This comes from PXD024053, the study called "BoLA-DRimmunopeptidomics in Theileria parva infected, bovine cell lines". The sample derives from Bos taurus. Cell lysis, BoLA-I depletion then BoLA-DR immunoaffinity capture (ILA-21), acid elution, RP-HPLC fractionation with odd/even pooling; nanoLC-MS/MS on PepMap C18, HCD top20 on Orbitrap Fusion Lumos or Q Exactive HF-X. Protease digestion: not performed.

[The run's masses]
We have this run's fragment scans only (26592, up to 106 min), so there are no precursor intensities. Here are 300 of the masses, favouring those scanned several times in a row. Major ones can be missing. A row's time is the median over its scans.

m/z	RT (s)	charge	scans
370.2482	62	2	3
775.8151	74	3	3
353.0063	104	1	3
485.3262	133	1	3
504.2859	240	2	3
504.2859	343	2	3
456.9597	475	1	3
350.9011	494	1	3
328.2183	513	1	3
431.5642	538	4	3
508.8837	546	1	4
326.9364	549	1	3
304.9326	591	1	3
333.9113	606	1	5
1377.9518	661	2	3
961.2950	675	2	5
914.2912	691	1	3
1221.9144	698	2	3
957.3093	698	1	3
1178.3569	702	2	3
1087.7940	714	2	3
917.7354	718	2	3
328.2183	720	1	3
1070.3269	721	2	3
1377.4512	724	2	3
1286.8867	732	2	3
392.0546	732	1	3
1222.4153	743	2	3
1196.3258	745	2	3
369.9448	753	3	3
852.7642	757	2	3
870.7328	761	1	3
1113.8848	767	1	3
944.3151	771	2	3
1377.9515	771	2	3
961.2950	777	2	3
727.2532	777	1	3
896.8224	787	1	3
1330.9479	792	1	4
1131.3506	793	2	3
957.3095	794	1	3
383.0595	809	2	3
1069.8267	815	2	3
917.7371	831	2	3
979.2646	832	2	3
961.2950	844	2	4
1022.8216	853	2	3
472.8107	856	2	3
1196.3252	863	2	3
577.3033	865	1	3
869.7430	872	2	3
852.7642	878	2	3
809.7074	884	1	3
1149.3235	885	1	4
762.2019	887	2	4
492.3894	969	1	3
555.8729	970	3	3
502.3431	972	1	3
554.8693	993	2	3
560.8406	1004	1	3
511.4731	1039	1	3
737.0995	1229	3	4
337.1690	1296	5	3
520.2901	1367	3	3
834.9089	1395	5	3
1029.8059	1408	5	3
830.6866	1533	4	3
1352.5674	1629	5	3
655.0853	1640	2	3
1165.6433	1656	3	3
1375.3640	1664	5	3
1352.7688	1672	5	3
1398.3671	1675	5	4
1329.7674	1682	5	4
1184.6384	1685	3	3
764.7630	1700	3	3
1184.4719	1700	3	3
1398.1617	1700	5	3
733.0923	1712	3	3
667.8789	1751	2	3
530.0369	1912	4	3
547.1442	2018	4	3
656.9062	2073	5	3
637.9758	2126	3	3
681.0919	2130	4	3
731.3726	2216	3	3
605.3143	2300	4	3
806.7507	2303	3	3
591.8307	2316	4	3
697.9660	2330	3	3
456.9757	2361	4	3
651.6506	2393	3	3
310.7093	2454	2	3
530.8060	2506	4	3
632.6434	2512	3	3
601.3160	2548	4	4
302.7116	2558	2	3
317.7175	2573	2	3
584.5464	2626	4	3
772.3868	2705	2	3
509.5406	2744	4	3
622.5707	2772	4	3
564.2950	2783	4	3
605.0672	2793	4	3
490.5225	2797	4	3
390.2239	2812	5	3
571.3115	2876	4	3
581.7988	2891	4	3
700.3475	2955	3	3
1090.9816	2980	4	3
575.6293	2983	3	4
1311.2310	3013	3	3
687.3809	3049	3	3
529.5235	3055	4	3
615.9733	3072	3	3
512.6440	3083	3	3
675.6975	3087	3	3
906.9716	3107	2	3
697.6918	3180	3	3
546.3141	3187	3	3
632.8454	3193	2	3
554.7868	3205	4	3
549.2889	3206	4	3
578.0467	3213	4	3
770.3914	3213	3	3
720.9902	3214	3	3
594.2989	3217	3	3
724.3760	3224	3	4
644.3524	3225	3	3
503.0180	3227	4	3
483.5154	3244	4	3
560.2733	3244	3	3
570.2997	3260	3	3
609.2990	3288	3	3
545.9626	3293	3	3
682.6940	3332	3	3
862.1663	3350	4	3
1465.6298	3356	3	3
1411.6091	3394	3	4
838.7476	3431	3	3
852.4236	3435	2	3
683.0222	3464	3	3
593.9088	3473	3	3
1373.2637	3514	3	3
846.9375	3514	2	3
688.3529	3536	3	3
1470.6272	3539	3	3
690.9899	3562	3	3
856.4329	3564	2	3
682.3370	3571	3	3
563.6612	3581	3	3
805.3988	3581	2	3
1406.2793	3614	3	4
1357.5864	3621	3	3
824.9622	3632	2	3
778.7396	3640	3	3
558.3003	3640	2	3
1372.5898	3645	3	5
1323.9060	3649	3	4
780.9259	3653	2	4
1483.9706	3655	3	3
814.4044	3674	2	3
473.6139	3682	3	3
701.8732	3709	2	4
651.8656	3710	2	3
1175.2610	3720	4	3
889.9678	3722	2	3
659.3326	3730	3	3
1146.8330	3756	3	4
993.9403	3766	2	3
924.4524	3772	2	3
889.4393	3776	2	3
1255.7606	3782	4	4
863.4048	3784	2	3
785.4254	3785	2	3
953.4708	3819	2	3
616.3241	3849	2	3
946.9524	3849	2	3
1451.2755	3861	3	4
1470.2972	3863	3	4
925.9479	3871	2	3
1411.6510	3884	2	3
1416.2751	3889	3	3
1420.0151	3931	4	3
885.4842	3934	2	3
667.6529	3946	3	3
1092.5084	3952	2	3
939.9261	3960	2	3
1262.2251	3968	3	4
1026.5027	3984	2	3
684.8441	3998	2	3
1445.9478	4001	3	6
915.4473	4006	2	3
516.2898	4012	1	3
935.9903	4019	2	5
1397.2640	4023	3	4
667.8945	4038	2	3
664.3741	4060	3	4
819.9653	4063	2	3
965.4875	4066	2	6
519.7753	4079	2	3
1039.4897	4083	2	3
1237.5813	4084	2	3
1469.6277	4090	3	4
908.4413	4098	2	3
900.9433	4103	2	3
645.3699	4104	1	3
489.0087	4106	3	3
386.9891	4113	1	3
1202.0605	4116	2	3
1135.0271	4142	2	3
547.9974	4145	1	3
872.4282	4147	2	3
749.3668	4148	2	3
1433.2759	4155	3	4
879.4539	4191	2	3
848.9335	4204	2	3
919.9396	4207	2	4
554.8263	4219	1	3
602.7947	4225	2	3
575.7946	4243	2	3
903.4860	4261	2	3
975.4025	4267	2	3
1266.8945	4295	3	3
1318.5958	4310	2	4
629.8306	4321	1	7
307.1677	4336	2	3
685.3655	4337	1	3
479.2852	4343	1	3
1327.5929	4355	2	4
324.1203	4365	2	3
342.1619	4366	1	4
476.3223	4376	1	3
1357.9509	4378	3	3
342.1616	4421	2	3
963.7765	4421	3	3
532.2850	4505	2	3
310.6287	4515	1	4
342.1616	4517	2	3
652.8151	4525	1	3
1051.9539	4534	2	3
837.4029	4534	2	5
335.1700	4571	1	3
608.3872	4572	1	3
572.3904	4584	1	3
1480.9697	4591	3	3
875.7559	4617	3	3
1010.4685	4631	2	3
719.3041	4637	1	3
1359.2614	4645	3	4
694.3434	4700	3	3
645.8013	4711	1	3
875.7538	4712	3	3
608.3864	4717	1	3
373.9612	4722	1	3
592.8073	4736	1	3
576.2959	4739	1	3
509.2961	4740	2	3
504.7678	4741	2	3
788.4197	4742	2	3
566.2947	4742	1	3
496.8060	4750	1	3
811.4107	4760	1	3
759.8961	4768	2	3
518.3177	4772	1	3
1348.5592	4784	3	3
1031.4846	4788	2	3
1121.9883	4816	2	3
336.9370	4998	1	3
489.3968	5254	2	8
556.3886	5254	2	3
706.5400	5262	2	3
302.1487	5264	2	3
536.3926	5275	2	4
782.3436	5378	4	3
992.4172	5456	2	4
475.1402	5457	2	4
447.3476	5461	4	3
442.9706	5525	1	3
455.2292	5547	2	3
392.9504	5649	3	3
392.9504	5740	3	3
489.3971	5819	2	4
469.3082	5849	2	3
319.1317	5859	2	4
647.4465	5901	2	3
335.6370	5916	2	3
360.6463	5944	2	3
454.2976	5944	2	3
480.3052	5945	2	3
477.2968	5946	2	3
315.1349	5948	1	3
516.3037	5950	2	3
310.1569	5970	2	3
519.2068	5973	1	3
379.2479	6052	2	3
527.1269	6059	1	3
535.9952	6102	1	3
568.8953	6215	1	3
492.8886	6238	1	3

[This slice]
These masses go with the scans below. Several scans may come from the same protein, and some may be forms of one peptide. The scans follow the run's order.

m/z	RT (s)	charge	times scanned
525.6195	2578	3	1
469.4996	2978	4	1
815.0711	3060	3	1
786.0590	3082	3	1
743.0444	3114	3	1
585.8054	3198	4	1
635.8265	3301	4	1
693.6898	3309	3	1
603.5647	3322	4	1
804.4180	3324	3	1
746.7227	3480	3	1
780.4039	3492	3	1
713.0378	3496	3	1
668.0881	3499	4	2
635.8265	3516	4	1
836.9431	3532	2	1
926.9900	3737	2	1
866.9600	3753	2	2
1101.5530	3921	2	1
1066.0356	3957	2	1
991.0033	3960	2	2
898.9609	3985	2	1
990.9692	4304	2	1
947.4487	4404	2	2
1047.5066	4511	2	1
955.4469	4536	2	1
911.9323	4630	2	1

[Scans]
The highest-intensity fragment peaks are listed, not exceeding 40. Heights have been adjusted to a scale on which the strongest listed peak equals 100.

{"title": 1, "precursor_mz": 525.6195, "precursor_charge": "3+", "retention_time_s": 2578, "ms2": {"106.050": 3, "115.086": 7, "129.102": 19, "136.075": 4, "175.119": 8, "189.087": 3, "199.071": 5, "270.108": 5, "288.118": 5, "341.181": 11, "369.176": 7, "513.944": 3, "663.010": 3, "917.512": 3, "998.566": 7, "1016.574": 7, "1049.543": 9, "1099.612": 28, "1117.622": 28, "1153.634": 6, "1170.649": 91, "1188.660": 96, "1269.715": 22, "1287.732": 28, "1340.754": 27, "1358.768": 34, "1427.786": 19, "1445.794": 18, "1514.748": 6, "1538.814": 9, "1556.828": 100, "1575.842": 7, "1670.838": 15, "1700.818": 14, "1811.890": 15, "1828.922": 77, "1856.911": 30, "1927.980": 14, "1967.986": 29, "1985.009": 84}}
Peak labels: 175.12: y1; 917.51: y7; 1016.57: y8; 1117.62: y9; 1188.66: y10; 1287.73: y11; 1358.77: y12; 1445.79: y13; 288.12: b3; 998.57: y8-H2O; 1099.61: y9-H2O; 1170.65: y10-H2O; 1269.72: y11-H2O; 1340.75: y12-H2O; 1427.79: y13-H2O; 199.07: b2-H2O; 270.11: b3-H2O; 369.18: b4-H2O; 189.09: a2
Sequence: ESAVATVMALRRDR
Certainty: 99%
Source protein: Alanine--tRNA ligase (AARS1, A0AAA9T5V4)

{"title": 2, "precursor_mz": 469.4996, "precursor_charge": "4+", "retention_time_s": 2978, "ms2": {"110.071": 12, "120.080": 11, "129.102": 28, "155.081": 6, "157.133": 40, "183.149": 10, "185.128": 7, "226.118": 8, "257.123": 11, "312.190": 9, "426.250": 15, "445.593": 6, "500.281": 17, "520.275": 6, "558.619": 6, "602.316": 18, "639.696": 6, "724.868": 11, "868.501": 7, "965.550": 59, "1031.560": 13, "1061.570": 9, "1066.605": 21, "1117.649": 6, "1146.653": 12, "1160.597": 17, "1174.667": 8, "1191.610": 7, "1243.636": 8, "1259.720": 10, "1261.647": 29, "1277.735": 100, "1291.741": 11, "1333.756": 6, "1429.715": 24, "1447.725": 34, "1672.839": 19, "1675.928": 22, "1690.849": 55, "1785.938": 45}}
Peak labels: 257.12: y2; 868.50: y8; 1031.56: y9; 1160.60: y10; 1261.65: y11; 1447.73: y12; 1690.85: y14; 185.13: b2; 1243.64: y11-H2O; 1429.72: y12-H2O; 1672.84: y14-H2O; 157.13: a2; 110.07: immonium H
Sequence: ALDKWTEYRITAVAHT
Certainty: 99%
Source protein: protein-tyrosine-phosphatase (PTPRS, E1BIU8)

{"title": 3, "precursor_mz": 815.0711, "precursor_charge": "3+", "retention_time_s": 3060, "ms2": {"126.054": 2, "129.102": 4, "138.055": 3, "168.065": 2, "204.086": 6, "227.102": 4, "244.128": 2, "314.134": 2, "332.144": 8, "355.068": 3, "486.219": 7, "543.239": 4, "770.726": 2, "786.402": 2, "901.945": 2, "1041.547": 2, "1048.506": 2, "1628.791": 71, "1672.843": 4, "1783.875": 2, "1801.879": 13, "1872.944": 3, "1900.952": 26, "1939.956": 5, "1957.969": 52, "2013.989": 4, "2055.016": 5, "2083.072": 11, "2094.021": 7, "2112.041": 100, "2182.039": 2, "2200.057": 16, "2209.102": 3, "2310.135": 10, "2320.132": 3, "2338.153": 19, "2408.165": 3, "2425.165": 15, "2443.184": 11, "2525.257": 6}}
Peak labels: 332.14: y3; 486.22: y5; 543.24: y6; 1783.88: y17; 2013.99: y19; 2200.06: y20; 244.13: b2; 786.40: b13++; 1672.84: b14; 1801.88: b15; 1900.95: b16; 1957.97: b17; 2055.02: b18; 2112.04: b19; 2209.10: b20; 2338.15: b21; 314.13: y3-H2O; 2182.04: y20-H2O; 2310.14: y21-H2O; 227.10: b2-NH3; 1939.96: b17-H2O; 2094.02: b19-H2O; 2320.13: b21-H2O; 1872.94: a16; 2443.18: precursor
Sequence: DKWTEYRITAVAHTEVGPGPES
Certainty: 99%
Source protein: protein-tyrosine-phosphatase (PTPRS, E1BIU8)

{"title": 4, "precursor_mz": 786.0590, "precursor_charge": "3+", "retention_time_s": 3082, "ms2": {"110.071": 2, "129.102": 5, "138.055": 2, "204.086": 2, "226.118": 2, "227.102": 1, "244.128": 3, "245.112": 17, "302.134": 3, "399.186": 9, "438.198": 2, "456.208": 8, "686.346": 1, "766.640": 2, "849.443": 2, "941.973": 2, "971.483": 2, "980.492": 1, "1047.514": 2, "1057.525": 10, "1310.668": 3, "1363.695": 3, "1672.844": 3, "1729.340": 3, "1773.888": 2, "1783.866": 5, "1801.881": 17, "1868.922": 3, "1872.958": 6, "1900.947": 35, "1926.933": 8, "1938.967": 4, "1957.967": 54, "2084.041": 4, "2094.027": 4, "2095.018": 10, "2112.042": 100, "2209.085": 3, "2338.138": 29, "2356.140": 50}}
Against scan 3, this peptide measures about 87.04 Da lighter. Shared peaks include scan 3's b2, b14, b15, b16, b17, b19 and b20. Moved by the same mass: scan 3's y3 to 245.11 (y2 here), y5 to 399.19 (y4 here), y6 to 456.21 (y5 here), y19 to 1926.93 (y18 here).
Peak labels: 245.11: y2; 302.13: y3; 399.19: y4; 456.21: y5; 1926.93: y18; 244.13: b2; 1363.70: b11; 1672.84: b14; 1801.88: b15; 1900.95: b16; 1957.97: b17; 2112.04: b19; 2209.09: b20; 438.20: y5-H2O; 226.12: b2-H2O; 227.10: b2-NH3; 1783.87: b15-H2O; 941.97: b16-H2O++; 2094.03: b19-H2O; 2095.02: b19-NH3; 1047.51: b19-H2O++; 1773.89: a15; 1872.96: a16; 2084.04: a19; 2356.14: precursor; 110.07: immonium H
Sequence: DKWTEYRITAVAHTEVGPGPE
Certainty: 98%
Source protein: protein-tyrosine-phosphatase (PTPRS, E1BIU8)

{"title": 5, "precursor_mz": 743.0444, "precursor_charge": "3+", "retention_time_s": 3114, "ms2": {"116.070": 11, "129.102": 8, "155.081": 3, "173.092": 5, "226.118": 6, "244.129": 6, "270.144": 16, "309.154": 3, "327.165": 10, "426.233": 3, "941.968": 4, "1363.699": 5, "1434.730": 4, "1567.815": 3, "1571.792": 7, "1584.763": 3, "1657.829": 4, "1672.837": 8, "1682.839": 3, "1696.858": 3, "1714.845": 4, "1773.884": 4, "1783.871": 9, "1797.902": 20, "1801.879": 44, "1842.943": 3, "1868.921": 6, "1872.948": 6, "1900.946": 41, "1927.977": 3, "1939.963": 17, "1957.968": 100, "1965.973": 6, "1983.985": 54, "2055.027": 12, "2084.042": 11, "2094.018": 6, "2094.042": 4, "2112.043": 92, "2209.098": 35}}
Compared with scan 4, the neutral mass is about 129.04 Da lighter. Shared peaks include that scan's b2, b11, b14, b15, b16, b17 and b19. Shifted by that mass: that scan's y2 to 116.07 (y1 here), y3 to 173.09 (y2 here), y4 to 270.14 (y3 here), y5 to 327.17 (y4 here), y18 to 1797.90 (y17 here).
Peak labels: 116.07: y1; 173.09: y2; 270.14: y3; 327.17: y4; 426.23: y5; 1567.82: y15; 1696.86: y16; 1797.90: y17; 1983.99: y18; 244.13: b2; 1363.70: b11; 1434.73: b12; 1571.79: b13; 1672.84: b14; 1801.88: b15; 1900.95: b16; 1957.97: b17; 2055.03: b18; 2112.04: b19; 155.08: y2-H2O; 309.15: y4-H2O; 1965.97: y18-H2O; 226.12: b2-H2O; 1783.87: b15-H2O; 941.97: b16-H2O++; 1939.96: b17-H2O; 2094.04: b19-H2O; 1773.88: a15; 1872.95: a16; 2084.04: a19
Sequence: DKWTEYRITAVAHTEVGPGP
Certainty: 99%
Source protein: protein-tyrosine-phosphatase (PTPRS, E1BIU8)

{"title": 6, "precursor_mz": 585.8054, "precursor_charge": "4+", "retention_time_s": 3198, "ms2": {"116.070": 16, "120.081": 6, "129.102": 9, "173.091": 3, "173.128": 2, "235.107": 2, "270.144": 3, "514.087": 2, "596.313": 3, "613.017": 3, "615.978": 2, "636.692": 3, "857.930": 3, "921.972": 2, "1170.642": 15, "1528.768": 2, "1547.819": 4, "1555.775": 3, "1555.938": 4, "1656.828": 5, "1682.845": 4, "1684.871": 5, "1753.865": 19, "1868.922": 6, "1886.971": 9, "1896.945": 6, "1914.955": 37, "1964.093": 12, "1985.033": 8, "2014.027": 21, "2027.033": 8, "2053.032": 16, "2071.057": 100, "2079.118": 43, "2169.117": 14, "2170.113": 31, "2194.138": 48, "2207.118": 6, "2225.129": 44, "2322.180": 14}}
Against scan 5, this peptide measures about 113.08 Da heavier. Shared peaks include that scan's y1, y2 and y3. Shifted by that mass: scan 5's b12 to 1547.82 (b13 here), b13 to 1684.87 (b14 here), b15 to 1914.96 (b16 here), b16 to 2014.03 (b17 here), b17 to 2071.06 (b18 here).
Peak labels: 116.07: y1; 173.09: y2; 270.14: y3; 1547.82: b13; 1684.87: b14; 1914.96: b16; 2014.03: b17; 2071.06: b18; 2225.13: b20; 1896.95: b16-H2O; 2053.03: b18-H2O; 2207.12: b20-H2O; 1886.97: a16
Sequence: LDKWTEYRITAVAHTEVGPGP
Certainty: 90%
Source protein: protein-tyrosine-phosphatase (PTPRS, E1BIU8)

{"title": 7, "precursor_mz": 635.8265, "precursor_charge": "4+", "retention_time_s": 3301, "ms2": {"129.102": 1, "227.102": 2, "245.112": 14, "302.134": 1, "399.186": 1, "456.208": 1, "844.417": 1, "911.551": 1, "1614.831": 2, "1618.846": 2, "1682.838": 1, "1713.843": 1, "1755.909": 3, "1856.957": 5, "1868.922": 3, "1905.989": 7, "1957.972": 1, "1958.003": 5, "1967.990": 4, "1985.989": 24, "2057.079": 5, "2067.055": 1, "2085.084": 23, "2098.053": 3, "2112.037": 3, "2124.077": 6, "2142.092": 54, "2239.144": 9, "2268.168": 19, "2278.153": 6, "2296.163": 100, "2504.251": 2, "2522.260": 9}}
Compared with scan 4, the neutral mass is about 184.12 Da heavier. Shared peaks include scan 4's y2, y3, y4 and y5. Moved by the same mass: that scan's b14 to 1856.96 (b16 here), b15 to 1985.99 (b17 here), b16 to 2085.08 (b18 here), b17 to 2142.09 (b19 here), b19 to 2296.16 (b21 here).
Peak labels: 245.11: y2; 302.13: y3; 399.19: y4; 456.21: y5; 844.42: b7; 1618.85: b14; 1755.91: b15; 1856.96: b16; 1985.99: b17; 2085.08: b18; 2142.09: b19; 2239.14: b20; 2296.16: b21; 227.10: y2-H2O; 1967.99: b17-H2O; 2067.06: b18-H2O; 2124.08: b19-H2O; 2278.15: b21-H2O; 1958.00: a17; 2057.08: a18; 2268.17: a21
Sequence: ALDKWTEYRITAVAHTEVGPGPE
Certainty: 90%
Source protein: protein-tyrosine-phosphatase (PTPRS, E1BIU8)

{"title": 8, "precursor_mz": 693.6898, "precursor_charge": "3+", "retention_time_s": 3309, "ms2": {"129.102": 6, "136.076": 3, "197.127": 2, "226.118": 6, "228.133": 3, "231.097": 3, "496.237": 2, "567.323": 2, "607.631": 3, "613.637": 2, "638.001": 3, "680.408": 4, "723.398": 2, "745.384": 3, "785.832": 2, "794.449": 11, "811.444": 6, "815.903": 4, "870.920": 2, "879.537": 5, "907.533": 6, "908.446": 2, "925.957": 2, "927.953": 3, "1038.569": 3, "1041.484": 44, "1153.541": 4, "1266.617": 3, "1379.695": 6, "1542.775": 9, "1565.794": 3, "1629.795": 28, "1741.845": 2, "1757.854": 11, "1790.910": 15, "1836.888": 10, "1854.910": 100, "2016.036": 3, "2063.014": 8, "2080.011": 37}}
Peak labels: 496.24: y4; 1041.48: y9; 228.13: b2; 680.41: b6; 794.45: b7; 907.53: b8; 1038.57: b9; 879.54: a8; 567.32: int. PKINN; 136.08: immonium Y
Sequence: INPKINNLMPGYEVAKYD
Certainty: 90%
Source protein: Ceramide glucosyltransferase (UGCG, Q08DR4)

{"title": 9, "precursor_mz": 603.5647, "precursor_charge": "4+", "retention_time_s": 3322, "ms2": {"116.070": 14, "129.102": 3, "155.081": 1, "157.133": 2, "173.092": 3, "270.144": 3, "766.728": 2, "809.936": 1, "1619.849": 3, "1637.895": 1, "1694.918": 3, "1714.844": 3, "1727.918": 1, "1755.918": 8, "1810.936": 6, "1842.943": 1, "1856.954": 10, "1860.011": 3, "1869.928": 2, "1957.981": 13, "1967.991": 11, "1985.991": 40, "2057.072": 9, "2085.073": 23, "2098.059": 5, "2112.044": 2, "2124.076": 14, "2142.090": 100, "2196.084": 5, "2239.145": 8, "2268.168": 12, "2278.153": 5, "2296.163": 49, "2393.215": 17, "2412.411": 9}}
Against scan 6, the neutral mass is about 71.04 Da heavier. Recurring here: scan 6's y1, y2 and y3. Shifted by that mass: scan 6's b14 to 1755.92 (b15 here), b16 to 1985.99 (b17 here), b17 to 2085.07 (b18 here), b18 to 2142.09 (b19 here), b20 to 2296.16 (b21 here).
Peak labels: 116.07: y1; 173.09: y2; 270.14: y3; 809.94: b14++; 1755.92: b15; 1856.95: b16; 1985.99: b17; 2085.07: b18; 2142.09: b19; 2239.15: b20; 2296.16: b21; 155.08: y2-H2O; 1967.99: b17-H2O; 2124.08: b19-H2O; 2278.15: b21-H2O; 157.13: a2; 1727.92: a15; 2057.07: a18; 2268.17: a21
Sequence: ALDKWTEYRITAVAHTEVGPGP
Certainty: 90%
Source protein: protein-tyrosine-phosphatase (PTPRS, E1BIU8)

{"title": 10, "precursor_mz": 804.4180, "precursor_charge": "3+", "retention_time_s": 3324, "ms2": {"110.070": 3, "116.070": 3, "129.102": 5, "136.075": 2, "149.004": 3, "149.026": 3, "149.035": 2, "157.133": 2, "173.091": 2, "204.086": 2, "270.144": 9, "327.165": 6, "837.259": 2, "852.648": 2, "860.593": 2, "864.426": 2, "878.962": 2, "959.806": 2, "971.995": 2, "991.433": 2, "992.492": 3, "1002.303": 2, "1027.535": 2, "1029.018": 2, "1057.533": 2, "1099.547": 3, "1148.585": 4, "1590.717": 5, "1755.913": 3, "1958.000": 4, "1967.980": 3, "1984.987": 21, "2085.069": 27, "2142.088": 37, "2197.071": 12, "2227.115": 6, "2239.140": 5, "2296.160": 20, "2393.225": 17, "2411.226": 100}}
Same neutral mass as scan 9, at another charge and at about the same time. Shared peaks include that scan's b15, b18, b19, b20, b21, y1, y2 and y3.
Peak labels: 116.07: y1; 173.09: y2; 270.14: y3; 327.17: y4; 864.43: y9; 992.49: y18++; 2227.12: y20; 1755.91: b15; 2085.07: b18; 2142.09: b19; 2239.14: b20; 2296.16: b21; 1148.59: b21++; 1967.98: b17-H2O; 157.13: a2; 2411.23: precursor; 110.07: immonium H; 136.08: immonium Y
Sequence: ALDKWTEYRITAVAHTEVGPGP
Certainty: 90%
Source protein: protein-tyrosine-phosphatase (PTPRS, E1BIU8)

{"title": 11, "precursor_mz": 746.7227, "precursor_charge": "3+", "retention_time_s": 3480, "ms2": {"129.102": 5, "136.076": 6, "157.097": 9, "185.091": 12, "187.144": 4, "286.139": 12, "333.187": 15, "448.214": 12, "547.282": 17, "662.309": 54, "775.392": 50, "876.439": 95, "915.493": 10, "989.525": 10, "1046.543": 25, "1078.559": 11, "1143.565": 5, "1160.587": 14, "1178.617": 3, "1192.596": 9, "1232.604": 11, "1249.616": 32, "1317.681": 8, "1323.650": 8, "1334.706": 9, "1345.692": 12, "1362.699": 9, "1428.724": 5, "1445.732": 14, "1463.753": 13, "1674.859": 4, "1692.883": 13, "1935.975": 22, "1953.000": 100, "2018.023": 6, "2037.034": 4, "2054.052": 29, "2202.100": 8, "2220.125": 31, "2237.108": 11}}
Peak labels: 333.19: y3; 448.21: y4; 547.28: y5; 662.31: y6; 775.39: y7; 876.44: y8; 989.53: y9; 1046.54: y10; 1160.59: y11; 1323.65: y12; 1692.88: y15; 1953.00: y17; 2054.05: y18; 185.09: b2; 286.14: b3; 915.49: b8; 1078.56: b9; 1192.60: b10; 1249.62: b11; 1362.70: b12; 1463.75: b13; 1143.57: y11-NH3; 1935.98: y17-NH3; 2037.03: y18-NH3; 1445.73: b13-H2O; 157.10: a2; 1334.71: a12; 136.08: immonium Y
Sequence: SPTPYKIQYNGLTLDVDGRT
Certainty: 99%
Source protein: protein-tyrosine-phosphatase (PTPRS, E1BIU8)

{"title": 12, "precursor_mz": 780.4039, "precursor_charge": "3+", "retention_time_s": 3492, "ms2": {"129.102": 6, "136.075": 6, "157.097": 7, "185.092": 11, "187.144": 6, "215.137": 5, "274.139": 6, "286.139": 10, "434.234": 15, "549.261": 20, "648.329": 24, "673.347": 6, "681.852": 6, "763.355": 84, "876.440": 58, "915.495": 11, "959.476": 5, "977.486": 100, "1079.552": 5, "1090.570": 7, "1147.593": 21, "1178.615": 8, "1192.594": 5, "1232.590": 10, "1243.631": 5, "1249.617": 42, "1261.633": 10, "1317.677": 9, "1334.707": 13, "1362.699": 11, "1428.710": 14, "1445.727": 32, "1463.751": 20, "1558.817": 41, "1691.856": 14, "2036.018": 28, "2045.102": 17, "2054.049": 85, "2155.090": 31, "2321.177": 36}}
Compared with scan 11, the neutral mass is about 101.04 Da heavier. The peaks in common include scan 11's b2, b3, b8, b10, b11, b12 and b13. Shifted by that mass: that scan's y3 to 434.23 (y4 here), y4 to 549.26 (y5 here), y5 to 648.33 (y6 here), y6 to 763.36 (y7 here), y7 to 876.44 (y8 here).
Peak labels: 434.23: y4; 549.26: y5; 648.33: y6; 763.36: y7; 876.44: y8; 977.49: y9; 1090.57: y10; 1147.59: y11; 1261.63: y12; 2054.05: y18; 2155.09: y19; 185.09: b2; 286.14: b3; 915.50: b8; 1192.59: b10; 1249.62: b11; 1362.70: b12; 681.85: b12++; 1463.75: b13; 1691.86: b15; 959.48: y9-H2O; 1243.63: y12-H2O; 1232.59: b11-NH3; 673.35: b12-NH3++; 1445.73: b13-H2O; 1558.82: b14-H2O; 157.10: a2; 1334.71: a12; 187.14: int. LT-CO; 215.14: int. LT; 136.08: immonium Y
Sequence: SPTPYKIQYNGLTLDVDGRTT
Certainty: 99%
Source protein: protein-tyrosine-phosphatase (PTPRS, E1BIU8)

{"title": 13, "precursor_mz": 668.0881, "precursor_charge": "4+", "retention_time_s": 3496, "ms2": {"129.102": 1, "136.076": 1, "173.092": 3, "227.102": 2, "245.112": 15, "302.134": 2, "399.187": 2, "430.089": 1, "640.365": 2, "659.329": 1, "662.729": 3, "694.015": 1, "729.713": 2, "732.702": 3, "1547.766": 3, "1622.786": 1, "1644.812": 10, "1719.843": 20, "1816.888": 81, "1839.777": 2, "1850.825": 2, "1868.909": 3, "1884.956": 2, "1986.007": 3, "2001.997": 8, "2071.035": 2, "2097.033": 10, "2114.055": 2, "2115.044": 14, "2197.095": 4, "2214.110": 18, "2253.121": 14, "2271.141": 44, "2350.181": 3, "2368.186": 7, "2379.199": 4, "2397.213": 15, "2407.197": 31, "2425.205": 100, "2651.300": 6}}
Compared with scan 7, the neutral mass is about 129.05 Da heavier. The peaks in common include that scan's y2, y3 and y4. Shifted by that mass: that scan's b15 to 1884.96 (b16 here), b16 to 1986.01 (b17 here), b17 to 2115.04 (b18 here), b18 to 2214.11 (b19 here), b19 to 2271.14 (b20 here).
Peak labels: 245.11: y2; 302.13: y3; 399.19: y4; 1884.96: b16; 1986.01: b17; 2115.04: b18; 2214.11: b19; 2271.14: b20; 2368.19: b21; 2425.21: b22; 227.10: y2-H2O; 2097.03: b18-H2O; 2197.10: b19-NH3; 2253.12: b20-H2O; 2350.18: b21-H2O; 2407.20: b22-H2O; 173.09: a2; 2397.21: a22; 136.08: immonium Y
Sequence: EALDKWTEYRITAVAHTEVGPGPE
Certainty: 90%
Source protein: protein-tyrosine-phosphatase (PTPRS, E1BIU8)

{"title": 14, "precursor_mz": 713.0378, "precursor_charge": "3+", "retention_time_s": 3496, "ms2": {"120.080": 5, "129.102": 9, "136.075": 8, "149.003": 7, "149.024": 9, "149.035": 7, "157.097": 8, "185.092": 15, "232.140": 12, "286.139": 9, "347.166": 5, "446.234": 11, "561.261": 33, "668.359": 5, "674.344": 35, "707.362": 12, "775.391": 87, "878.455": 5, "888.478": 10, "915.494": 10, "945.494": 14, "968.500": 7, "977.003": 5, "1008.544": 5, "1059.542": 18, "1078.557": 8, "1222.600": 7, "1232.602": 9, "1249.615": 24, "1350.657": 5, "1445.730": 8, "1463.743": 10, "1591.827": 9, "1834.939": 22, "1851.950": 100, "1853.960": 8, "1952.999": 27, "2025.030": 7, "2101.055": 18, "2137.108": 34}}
Relative to scan 11, this peptide measures about 101.05 Da lighter. Recurring here: that scan's b2, b3, b8, b9, b11 and b13. Shifted by that mass: scan 11's y3 to 232.14 (y2 here), y4 to 347.17 (y3 here), y5 to 446.23 (y4 here), y6 to 561.26 (y5 here), y8 to 775.39 (y7 here).
Peak labels: 232.14: y2; 347.17: y3; 446.23: y4; 561.26: y5; 775.39: y7; 888.48: y8; 945.49: y9; 1059.54: y10; 1222.60: y11; 1350.66: y12; 1591.83: y14; 1851.95: y16; 1953.00: y17; 977.00: y17++; 185.09: b2; 286.14: b3; 674.34: b6; 915.49: b8; 1078.56: b9; 1249.62: b11; 1463.74: b13; 1834.94: y16-NH3; 1445.73: b13-H2O; 157.10: a2; 707.36: precursor-NH3+++; 136.08: immonium Y
Sequence: SPTPYKIQYNGLTLDVDGR
Certainty: 99%
Source protein: protein-tyrosine-phosphatase (PTPRS, E1BIU8)

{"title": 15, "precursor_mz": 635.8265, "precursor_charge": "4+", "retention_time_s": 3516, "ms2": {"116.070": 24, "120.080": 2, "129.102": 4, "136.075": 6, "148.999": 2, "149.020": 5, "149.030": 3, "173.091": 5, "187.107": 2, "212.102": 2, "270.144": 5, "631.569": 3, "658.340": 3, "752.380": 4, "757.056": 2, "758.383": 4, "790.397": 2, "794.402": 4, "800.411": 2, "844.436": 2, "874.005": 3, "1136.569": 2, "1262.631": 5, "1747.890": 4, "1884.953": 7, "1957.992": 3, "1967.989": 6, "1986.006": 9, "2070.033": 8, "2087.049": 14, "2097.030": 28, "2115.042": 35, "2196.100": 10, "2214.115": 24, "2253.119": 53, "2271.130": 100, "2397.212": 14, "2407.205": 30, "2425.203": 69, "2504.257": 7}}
Against scan 10, this peptide measures about 129.04 Da heavier. The peaks in common include scan 10's y1, y2 and y3. Moved by the same mass: that scan's b15 to 1884.95 (b16 here), b18 to 2214.12 (b19 here), b19 to 2271.13 (b20 here), b21 to 2425.20 (b22 here).
Peak labels: 116.07: y1; 173.09: y2; 270.14: y3; 1747.89: b15; 1884.95: b16; 1986.01: b17; 2115.04: b18; 2214.12: b19; 2271.13: b20; 2425.20: b22; 1967.99: b17-H2O; 2097.03: b18-H2O; 2196.10: b19-H2O; 2253.12: b20-H2O; 2407.21: b22-H2O; 2087.05: a18; 2397.21: a22; 631.57: precursor-NH3++++; 212.10: int. GPG; 136.08: immonium Y
Sequence: EALDKWTEYRITAVAHTEVGPGP
Certainty: 90%
Source protein: protein-tyrosine-phosphatase (PTPRS, E1BIU8)

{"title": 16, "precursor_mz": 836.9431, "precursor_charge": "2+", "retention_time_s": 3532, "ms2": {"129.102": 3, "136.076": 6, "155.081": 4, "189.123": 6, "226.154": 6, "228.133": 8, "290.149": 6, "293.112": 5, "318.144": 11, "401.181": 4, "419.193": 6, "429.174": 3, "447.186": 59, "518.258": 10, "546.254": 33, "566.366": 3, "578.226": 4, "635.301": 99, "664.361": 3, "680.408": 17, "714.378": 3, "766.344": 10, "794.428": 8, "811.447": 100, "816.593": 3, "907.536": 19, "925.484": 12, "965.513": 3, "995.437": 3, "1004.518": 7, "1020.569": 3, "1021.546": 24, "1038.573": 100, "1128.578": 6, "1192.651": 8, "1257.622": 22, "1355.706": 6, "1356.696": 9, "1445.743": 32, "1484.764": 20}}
Against scan 8, this peptide measures about 406.18 Da lighter. Recurring here: that scan's b2, b6, b8 and b9. Shifted by that mass: that scan's y9 to 635.30 (y6 here).
Peak labels: 189.12: y2; 635.30: y6; 766.34: y7; 1445.74: y13; 228.13: b2; 566.37: b5; 680.41: b6; 907.54: b8; 1038.57: b9; 1192.65: b11; 1355.71: b12; 1484.76: b13; 714.38: y13-H2O++; 1020.57: b9-H2O; 1021.55: b9-NH3; 155.08: int. PG; 226.15: int. PK; 293.11: int. YE; 318.14: int. PGY; 447.19: int. PGYE; 546.25: int. PGYEV; 136.08: immonium Y
Sequence: INPKINNLMPGYEVA
Certainty: 99%
Source protein: Ceramide glucosyltransferase (UGCG, Q08DR4)

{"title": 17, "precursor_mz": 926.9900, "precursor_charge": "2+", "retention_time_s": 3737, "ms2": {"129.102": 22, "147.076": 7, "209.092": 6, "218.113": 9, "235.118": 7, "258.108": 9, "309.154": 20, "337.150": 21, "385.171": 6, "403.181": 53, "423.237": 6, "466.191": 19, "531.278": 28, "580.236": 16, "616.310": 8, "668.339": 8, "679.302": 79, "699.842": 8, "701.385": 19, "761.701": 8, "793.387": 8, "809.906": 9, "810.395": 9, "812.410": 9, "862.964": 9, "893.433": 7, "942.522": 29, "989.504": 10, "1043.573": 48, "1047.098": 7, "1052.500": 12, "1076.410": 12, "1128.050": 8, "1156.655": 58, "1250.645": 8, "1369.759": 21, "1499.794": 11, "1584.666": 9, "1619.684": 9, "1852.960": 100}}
Peak labels: 403.18: y4; 531.28: y5; 701.39: y7; 942.52: y9; 1043.57: y10; 1156.66: y11; 1369.76: y13; 810.40: b8; 385.17: y4-H2O; 812.41: y8-NH3; 209.09: b2-H2O; 337.15: b4-H2O; 466.19: b5-H2O; 580.24: b6-H2O; 679.30: b7-H2O; 893.43: b9-H2O; 1852.96: precursor; 258.11: int. GAE
Sequence: EPGAENVLTLQGLKPDTA
Certainty: 90%
Source protein: protein-tyrosine-phosphatase (PTPRS, E1BIU8)

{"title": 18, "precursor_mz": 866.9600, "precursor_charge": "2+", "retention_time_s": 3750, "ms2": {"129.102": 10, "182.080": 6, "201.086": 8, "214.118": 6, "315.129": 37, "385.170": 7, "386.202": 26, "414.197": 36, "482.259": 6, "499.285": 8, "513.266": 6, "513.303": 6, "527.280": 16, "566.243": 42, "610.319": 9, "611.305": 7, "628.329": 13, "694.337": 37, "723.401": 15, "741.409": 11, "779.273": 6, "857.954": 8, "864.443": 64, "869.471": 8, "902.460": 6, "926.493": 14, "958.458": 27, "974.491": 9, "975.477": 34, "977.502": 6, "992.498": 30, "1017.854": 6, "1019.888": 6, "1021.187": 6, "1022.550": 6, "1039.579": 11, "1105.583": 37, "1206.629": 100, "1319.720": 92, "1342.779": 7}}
Peak labels: 182.08: y1; 566.24: y5; 694.34: y6; 864.44: y8; 992.50: y9; 1105.58: y10; 1206.63: y11; 1319.72: y12; 201.09: b2; 315.13: b3; 414.20: b4; 527.28: b5; 628.33: b6; 741.41: b7; 869.47: b8; 926.49: b9; 1039.58: b10; 974.49: y9-H2O; 975.48: y9-NH3; 610.32: b6-H2O; 611.31: b6-NH3; 723.40: b7-H2O; 1022.55: b10-NH3; 386.20: a4; 499.29: a5; 857.95: precursor-H2O++; 214.12: int. NV; 385.17: int. PDTA
Sequence: AENVLTLQGLKPDTAY
Certainty: 99%
Source protein: protein-tyrosine-phosphatase (PTPRS, E1BIU8)

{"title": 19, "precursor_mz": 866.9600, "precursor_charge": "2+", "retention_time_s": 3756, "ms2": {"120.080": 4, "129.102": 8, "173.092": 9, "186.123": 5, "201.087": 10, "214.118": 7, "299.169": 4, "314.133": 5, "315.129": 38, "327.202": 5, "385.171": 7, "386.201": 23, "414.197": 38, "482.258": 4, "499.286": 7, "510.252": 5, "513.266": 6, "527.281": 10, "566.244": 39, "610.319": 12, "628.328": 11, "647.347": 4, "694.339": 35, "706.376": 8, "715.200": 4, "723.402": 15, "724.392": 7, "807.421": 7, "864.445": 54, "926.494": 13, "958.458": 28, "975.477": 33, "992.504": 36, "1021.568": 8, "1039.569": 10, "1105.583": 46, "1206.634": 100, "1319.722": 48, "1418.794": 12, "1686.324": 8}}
The same precursor as scan 18 and at about the same time. Recurring here: scan 18's b10, y5, y6, y8, y9, y10, y11 and y12.
Peak labels: 566.24: y5; 694.34: y6; 807.42: y7; 864.45: y8; 992.50: y9; 1105.58: y10; 1206.63: y11; 1319.72: y12; 1418.79: y13; 201.09: b2; 315.13: b3; 414.20: b4; 527.28: b5; 628.33: b6; 926.49: b9; 1039.57: b10; 975.48: y9-NH3; 510.25: b5-NH3; 610.32: b6-H2O; 723.40: b7-H2O; 724.39: b7-NH3; 1021.57: b10-H2O; 173.09: a2; 386.20: a4; 499.29: a5; 186.12: int. NV-CO; 214.12: int. NV; 299.17: int. LQG; 314.13: int. PDT; 327.20: int. NVL; 385.17: int. PDTA
Sequence: AENVLTLQGLKPDTAY
Certainty: 99%
Source protein: protein-tyrosine-phosphatase (PTPRS, E1BIU8)

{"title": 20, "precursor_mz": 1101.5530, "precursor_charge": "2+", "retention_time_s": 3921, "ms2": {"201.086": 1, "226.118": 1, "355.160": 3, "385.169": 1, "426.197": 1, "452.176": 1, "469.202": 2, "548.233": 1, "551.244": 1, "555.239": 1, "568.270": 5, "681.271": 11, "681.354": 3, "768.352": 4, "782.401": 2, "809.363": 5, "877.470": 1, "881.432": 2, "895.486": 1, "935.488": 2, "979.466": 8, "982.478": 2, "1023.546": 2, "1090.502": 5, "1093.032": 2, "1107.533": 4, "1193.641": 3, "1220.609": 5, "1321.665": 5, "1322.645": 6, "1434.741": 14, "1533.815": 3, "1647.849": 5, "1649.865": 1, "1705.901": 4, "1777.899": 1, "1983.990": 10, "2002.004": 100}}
Peak labels: 681.27: y6; 809.36: y7; 979.47: y9; 1107.53: y10; 1220.61: y11; 1321.67: y12; 1434.74: y13; 1533.82: y14; 1647.85: y15; 2002.00: y19; 201.09: b2; 355.16: b4; 426.20: b5; 555.24: b6; 768.35: b8; 881.43: b9; 982.48: b10; 1090.50: y10-NH3; 1983.99: y19-H2O; 1093.03: precursor-NH3++; 226.12: int. PGA; 385.17: int. PDTA; 469.20: int. PGAEN; 548.23: int. PDTAY; 568.27: int. PGAENV
Sequence: AEPGAENVLTLQGLKPDTAYD
Certainty: 99%
Source protein: protein-tyrosine-phosphatase (PTPRS, E1BIU8)

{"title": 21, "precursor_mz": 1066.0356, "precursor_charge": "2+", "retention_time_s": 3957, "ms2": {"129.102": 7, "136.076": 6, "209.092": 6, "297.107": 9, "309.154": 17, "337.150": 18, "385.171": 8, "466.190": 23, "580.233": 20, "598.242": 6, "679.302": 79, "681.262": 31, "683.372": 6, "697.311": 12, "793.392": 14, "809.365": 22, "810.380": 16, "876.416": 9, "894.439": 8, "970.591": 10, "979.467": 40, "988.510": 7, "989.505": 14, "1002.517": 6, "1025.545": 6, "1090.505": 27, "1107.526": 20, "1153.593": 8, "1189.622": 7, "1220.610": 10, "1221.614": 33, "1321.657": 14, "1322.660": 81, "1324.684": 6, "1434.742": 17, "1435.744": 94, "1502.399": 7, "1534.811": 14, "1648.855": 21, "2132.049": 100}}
Relative to scan 20, the neutral mass is about 71.03 Da lighter. The peaks in common include scan 20's y7, y9, y10, y11, y12 and y13. Shifted by that mass: scan 20's b8 to 697.31 (b7 here).
Peak labels: 297.11: y2; 809.37: y7; 979.47: y9; 1107.53: y10; 1220.61: y11; 1321.66: y12; 1434.74: y13; 598.24: b6; 697.31: b7; 1090.51: y10-NH3; 209.09: b2-H2O; 337.15: b4-H2O; 466.19: b5-H2O; 580.23: b6-H2O; 679.30: b7-H2O; 385.17: int. PDTA; 136.08: immonium Y
Sequence: EPGAENVLTLQGLKPDTAYD
Certainty: 90%
Source protein: protein-tyrosine-phosphatase (PTPRS, E1BIU8)

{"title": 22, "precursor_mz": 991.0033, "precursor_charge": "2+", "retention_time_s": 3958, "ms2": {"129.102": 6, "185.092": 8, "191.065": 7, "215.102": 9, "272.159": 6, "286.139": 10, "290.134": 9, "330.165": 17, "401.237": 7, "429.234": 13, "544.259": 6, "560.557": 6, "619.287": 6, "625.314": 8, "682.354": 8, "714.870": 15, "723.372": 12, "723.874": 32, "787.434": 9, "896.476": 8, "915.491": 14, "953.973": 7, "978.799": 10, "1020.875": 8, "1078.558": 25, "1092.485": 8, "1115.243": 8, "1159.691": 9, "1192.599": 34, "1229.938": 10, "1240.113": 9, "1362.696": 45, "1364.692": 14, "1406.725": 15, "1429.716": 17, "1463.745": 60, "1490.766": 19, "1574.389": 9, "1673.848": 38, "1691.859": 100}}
Relative to scan 14, the neutral mass is about 156.10 Da lighter. Shared peaks include scan 14's b2, b3, b8, b9 and b13. Shifted by that mass: scan 14's y3 to 191.07 (y2 here), y4 to 290.13 (y3 here), y7 to 619.29 (y6 here).
Peak labels: 191.07: y2; 290.13: y3; 619.29: y6; 185.09: b2; 286.14: b3; 787.43: b7; 915.49: b8; 1078.56: b9; 1192.60: b10; 625.31: b11++; 1362.70: b12; 1463.75: b13; 1691.86: b15; 723.37: b13-H2O++; 723.87: b13-NH3++; 1673.85: b15-H2O; 215.10: int. DV; 272.16: int. GLT; 330.17: int. TLD; 429.23: int. TLDV
Sequence: SPTPYKIQYNGLTLDVDG
Certainty: 99%
Source protein: protein-tyrosine-phosphatase (PTPRS, E1BIU8)

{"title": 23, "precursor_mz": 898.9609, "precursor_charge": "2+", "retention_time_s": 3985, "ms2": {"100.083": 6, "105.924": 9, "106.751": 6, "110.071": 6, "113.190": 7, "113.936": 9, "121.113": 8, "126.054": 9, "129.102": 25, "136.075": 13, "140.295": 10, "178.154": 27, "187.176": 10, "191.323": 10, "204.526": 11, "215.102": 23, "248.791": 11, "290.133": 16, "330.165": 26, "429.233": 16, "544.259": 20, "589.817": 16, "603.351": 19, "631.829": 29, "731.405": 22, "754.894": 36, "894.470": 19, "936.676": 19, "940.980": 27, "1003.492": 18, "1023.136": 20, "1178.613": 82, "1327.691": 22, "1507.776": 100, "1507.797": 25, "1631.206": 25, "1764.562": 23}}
Compared with scan 22, this peptide measures about 184.08 Da lighter. Shared peaks include scan 22's y3. Shifted by that mass: that scan's b7 to 603.35 (b5 here), b8 to 731.41 (b6 here), b9 to 894.47 (b7 here), b12 to 1178.61 (b10 here), b15 to 1507.78 (b13 here).
Peak labels: 290.13: y3; 603.35: b5; 731.41: b6; 894.47: b7; 1178.61: b10; 589.82: b10++; 1507.78: b13; 631.83: b11-NH3++; 215.10: int. DV; 330.17: int. TLD; 429.23: int. TLDV; 136.08: immonium Y
Sequence: TPYKIQYNGLTLDVDG
Certainty: 90%
Source protein: protein-tyrosine-phosphatase (PTPRS, E1BIU8)

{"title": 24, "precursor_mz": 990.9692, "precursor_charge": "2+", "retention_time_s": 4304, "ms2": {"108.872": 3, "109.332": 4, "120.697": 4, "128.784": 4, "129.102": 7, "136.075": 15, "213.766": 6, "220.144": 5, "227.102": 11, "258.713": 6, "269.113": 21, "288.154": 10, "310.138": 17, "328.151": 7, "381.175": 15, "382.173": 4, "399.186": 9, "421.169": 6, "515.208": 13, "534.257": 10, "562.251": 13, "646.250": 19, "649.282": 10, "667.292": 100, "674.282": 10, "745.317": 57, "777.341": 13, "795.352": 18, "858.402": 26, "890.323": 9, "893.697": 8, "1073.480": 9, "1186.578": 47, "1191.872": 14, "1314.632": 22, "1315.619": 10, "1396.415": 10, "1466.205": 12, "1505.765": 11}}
Peak labels: 269.11: y2; 667.29: y6; 795.35: y7; 515.21: b5; 646.25: b6; 745.32: b7; 858.40: b8; 1186.58: b11; 1314.63: b12; 649.28: y6-H2O; 777.34: y7-H2O; 227.10: int. PE; 310.14: int. PET-H2O; 328.15: int. PET; 399.19: int. PETA; 562.25: int. PETAY; 136.08: immonium Y
Sequence: ADAQEMVITNLQPETAYS
Certainty: 90%
Source protein: protein-tyrosine-phosphatase (PTPRS, E1BIU8)

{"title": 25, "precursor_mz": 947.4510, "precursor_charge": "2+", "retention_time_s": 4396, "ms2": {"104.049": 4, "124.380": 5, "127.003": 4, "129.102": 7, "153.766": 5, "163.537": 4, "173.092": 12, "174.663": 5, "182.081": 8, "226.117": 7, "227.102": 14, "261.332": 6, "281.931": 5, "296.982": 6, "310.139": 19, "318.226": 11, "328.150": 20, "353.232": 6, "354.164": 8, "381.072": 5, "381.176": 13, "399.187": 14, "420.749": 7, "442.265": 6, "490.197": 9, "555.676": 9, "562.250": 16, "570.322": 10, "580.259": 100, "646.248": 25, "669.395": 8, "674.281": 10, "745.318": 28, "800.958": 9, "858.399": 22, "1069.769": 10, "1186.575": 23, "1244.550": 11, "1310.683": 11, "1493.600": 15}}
Compared with scan 24, this peptide measures about 87.04 Da lighter. The peaks in common include scan 24's b6, b7, b8 and b11. Moved by the same mass: scan 24's y2 to 182.08 (y1 here), y6 to 580.26 (y5 here).
Peak labels: 182.08: y1; 354.16: y3; 580.26: y5; 646.25: b6; 745.32: b7; 858.40: b8; 1186.58: b11; 562.25: y5-H2O; 173.09: int. TA; 226.12: int. QP; 227.10: int. PE; 310.14: int. PET-H2O; 328.15: int. PET; 399.19: int. PETA; 442.27: int. ITNL
Sequence: ADAQEMVITNLQPETAY
Certainty: 90%
Source protein: protein-tyrosine-phosphatase (PTPRS, E1BIU8)

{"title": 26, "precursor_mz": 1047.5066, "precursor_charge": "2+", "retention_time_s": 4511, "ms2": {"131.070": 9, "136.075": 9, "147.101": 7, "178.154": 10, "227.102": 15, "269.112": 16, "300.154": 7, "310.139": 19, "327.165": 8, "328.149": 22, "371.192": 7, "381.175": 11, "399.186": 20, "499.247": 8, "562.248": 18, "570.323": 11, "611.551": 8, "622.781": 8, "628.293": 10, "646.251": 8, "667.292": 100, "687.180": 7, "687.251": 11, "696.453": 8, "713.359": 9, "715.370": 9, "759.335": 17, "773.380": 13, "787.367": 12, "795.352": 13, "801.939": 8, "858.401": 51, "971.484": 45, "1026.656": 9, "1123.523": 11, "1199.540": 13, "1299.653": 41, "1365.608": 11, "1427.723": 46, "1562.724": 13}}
Against scan 24, the neutral mass is about 113.07 Da heavier. Shared peaks include that scan's y2, y6 and y7. Shifted by that mass: that scan's b5 to 628.29 (b6 here), b6 to 759.34 (b7 here), b7 to 858.40 (b8 here), b8 to 971.48 (b9 here), b11 to 1299.65 (b12 here).
Peak labels: 269.11: y2; 667.29: y6; 795.35: y7; 1123.52: y10; 300.15: b3; 371.19: b4; 499.25: b5; 628.29: b6; 759.34: b7; 858.40: b8; 971.48: b9; 1299.65: b12; 1427.72: b13; 227.10: int. PE; 310.14: int. PET-H2O; 328.15: int. PET; 399.19: int. PETA; 562.25: int. PETAY; 136.08: immonium Y
Sequence: LADAQEMVITNLQPETAYS
Certainty: 99%
Source protein: protein-tyrosine-phosphatase (PTPRS, E1BIU8)

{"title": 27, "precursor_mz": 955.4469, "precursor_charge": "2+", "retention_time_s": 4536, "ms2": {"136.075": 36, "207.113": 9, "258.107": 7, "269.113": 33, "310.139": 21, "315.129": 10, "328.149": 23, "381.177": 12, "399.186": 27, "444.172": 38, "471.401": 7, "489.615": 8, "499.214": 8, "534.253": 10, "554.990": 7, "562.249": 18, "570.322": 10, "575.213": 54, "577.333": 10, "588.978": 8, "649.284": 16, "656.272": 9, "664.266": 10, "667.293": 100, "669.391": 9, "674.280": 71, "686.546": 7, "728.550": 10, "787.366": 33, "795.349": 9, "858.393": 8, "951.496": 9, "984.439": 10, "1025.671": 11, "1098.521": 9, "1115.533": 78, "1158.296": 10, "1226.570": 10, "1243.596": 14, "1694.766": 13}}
Compared with scan 24, this peptide measures about 71.04 Da lighter. The peaks in common include that scan's y2, y6 and y7. Shifted by that mass: scan 24's b5 to 444.17 (b4 here), b6 to 575.21 (b5 here), b7 to 674.28 (b6 here), b8 to 787.37 (b7 here), b11 to 1115.53 (b10 here).
Peak labels: 269.11: y2; 667.29: y6; 795.35: y7; 315.13: b3; 444.17: b4; 575.21: b5; 674.28: b6; 787.37: b7; 1115.53: b10; 1243.60: b11; 649.28: y6-H2O; 656.27: b6-H2O; 984.44: b9-H2O; 1098.52: b10-NH3; 1226.57: b11-NH3; 258.11: int. QE; 310.14: int. PET-H2O; 328.15: int. PET; 399.19: int. PETA; 562.25: int. PETAY; 136.08: immonium Y
Sequence: DAQEMVITNLQPETAYS
Certainty: 99%
Source protein: protein-tyrosine-phosphatase (PTPRS, E1BIU8)

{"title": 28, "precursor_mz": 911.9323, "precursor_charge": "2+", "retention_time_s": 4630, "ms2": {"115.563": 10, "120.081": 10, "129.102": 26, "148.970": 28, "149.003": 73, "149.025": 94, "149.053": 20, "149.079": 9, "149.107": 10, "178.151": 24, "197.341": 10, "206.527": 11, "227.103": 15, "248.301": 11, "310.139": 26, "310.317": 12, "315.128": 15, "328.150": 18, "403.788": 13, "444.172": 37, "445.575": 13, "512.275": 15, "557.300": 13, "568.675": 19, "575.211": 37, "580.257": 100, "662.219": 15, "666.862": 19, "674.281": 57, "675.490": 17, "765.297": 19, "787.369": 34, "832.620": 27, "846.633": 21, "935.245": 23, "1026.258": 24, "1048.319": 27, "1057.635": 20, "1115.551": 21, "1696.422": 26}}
Compared with scan 25, the neutral mass is about 71.04 Da lighter. The peaks in common include that scan's y5. Shifted by that mass: that scan's b6 to 575.21 (b5 here), b7 to 674.28 (b6 here), b8 to 787.37 (b7 here), b11 to 1115.55 (b10 here).
Peak labels: 580.26: y5; 315.13: b3; 444.17: b4; 575.21: b5; 674.28: b6; 787.37: b7; 1115.55: b10; 310.14: int. PET-H2O; 328.15: int. PET
Sequence: DAQEMVITNLQPETAY
Certainty: 90%
Source protein: protein-tyrosine-phosphatase (PTPRS, E1BIU8)

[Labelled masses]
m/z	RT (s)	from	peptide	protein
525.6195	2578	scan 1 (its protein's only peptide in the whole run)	ESAVATVMALRRDR	AARS1 (rests on one peptide)
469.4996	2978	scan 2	ALDKWTEYRITAVAHT	PTPRS
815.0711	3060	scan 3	DKWTEYRITAVAHTEVGPGPES	PTPRS
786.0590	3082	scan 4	DKWTEYRITAVAHTEVGPGPE	PTPRS
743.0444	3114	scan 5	DKWTEYRITAVAHTEVGPGP	PTPRS
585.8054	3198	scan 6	LDKWTEYRITAVAHTEVGPGP	PTPRS
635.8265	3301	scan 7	ALDKWTEYRITAVAHTEVGPGPE	PTPRS
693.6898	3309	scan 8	INPKINNLMPGYEVAKYD	UGCG
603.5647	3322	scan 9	ALDKWTEYRITAVAHTEVGPGP	PTPRS
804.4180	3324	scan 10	ALDKWTEYRITAVAHTEVGPGP	PTPRS
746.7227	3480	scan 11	SPTPYKIQYNGLTLDVDGRT	PTPRS
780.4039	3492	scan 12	SPTPYKIQYNGLTLDVDGRTT	PTPRS
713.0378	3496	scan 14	SPTPYKIQYNGLTLDVDGR	PTPRS
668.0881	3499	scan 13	EALDKWTEYRITAVAHTEVGPGPE	PTPRS
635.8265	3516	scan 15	EALDKWTEYRITAVAHTEVGPGP	PTPRS
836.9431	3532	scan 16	INPKINNLMPGYEVA	UGCG
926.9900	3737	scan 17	EPGAENVLTLQGLKPDTA	PTPRS
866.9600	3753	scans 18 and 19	AENVLTLQGLKPDTAY	PTPRS
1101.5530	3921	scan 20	AEPGAENVLTLQGLKPDTAYD	PTPRS
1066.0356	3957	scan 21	EPGAENVLTLQGLKPDTAYD	PTPRS
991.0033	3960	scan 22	SPTPYKIQYNGLTLDVDG	PTPRS
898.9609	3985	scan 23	TPYKIQYNGLTLDVDG	PTPRS
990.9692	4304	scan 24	ADAQEMVITNLQPETAYS	PTPRS
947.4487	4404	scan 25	ADAQEMVITNLQPETAY	PTPRS
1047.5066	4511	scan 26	LADAQEMVITNLQPETAYS	PTPRS
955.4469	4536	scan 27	DAQEMVITNLQPETAYS	PTPRS
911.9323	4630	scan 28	DAQEMVITNLQPETAY	PTPRS

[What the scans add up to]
- Scans 2, 3, 4, 5, 6, 7, 9, 10, 11, 12, 13, 14, 15, 17, 18, 19, 20, 21, 22, 23, 24, 25, 26, 27 and 28: 23 peptides of protein-tyrosine-phosphatase (PTPRS, E1BIU8). These scans cover residues 735-759, 830-848, 1029-1049 and 1104-1124 of its 1990 residues.
- Scans 8 and 16: 2 peptides of Ceramide glucosyltransferase (UGCG, Q08DR4). These scans cover residues 121-138 of its 394 residues.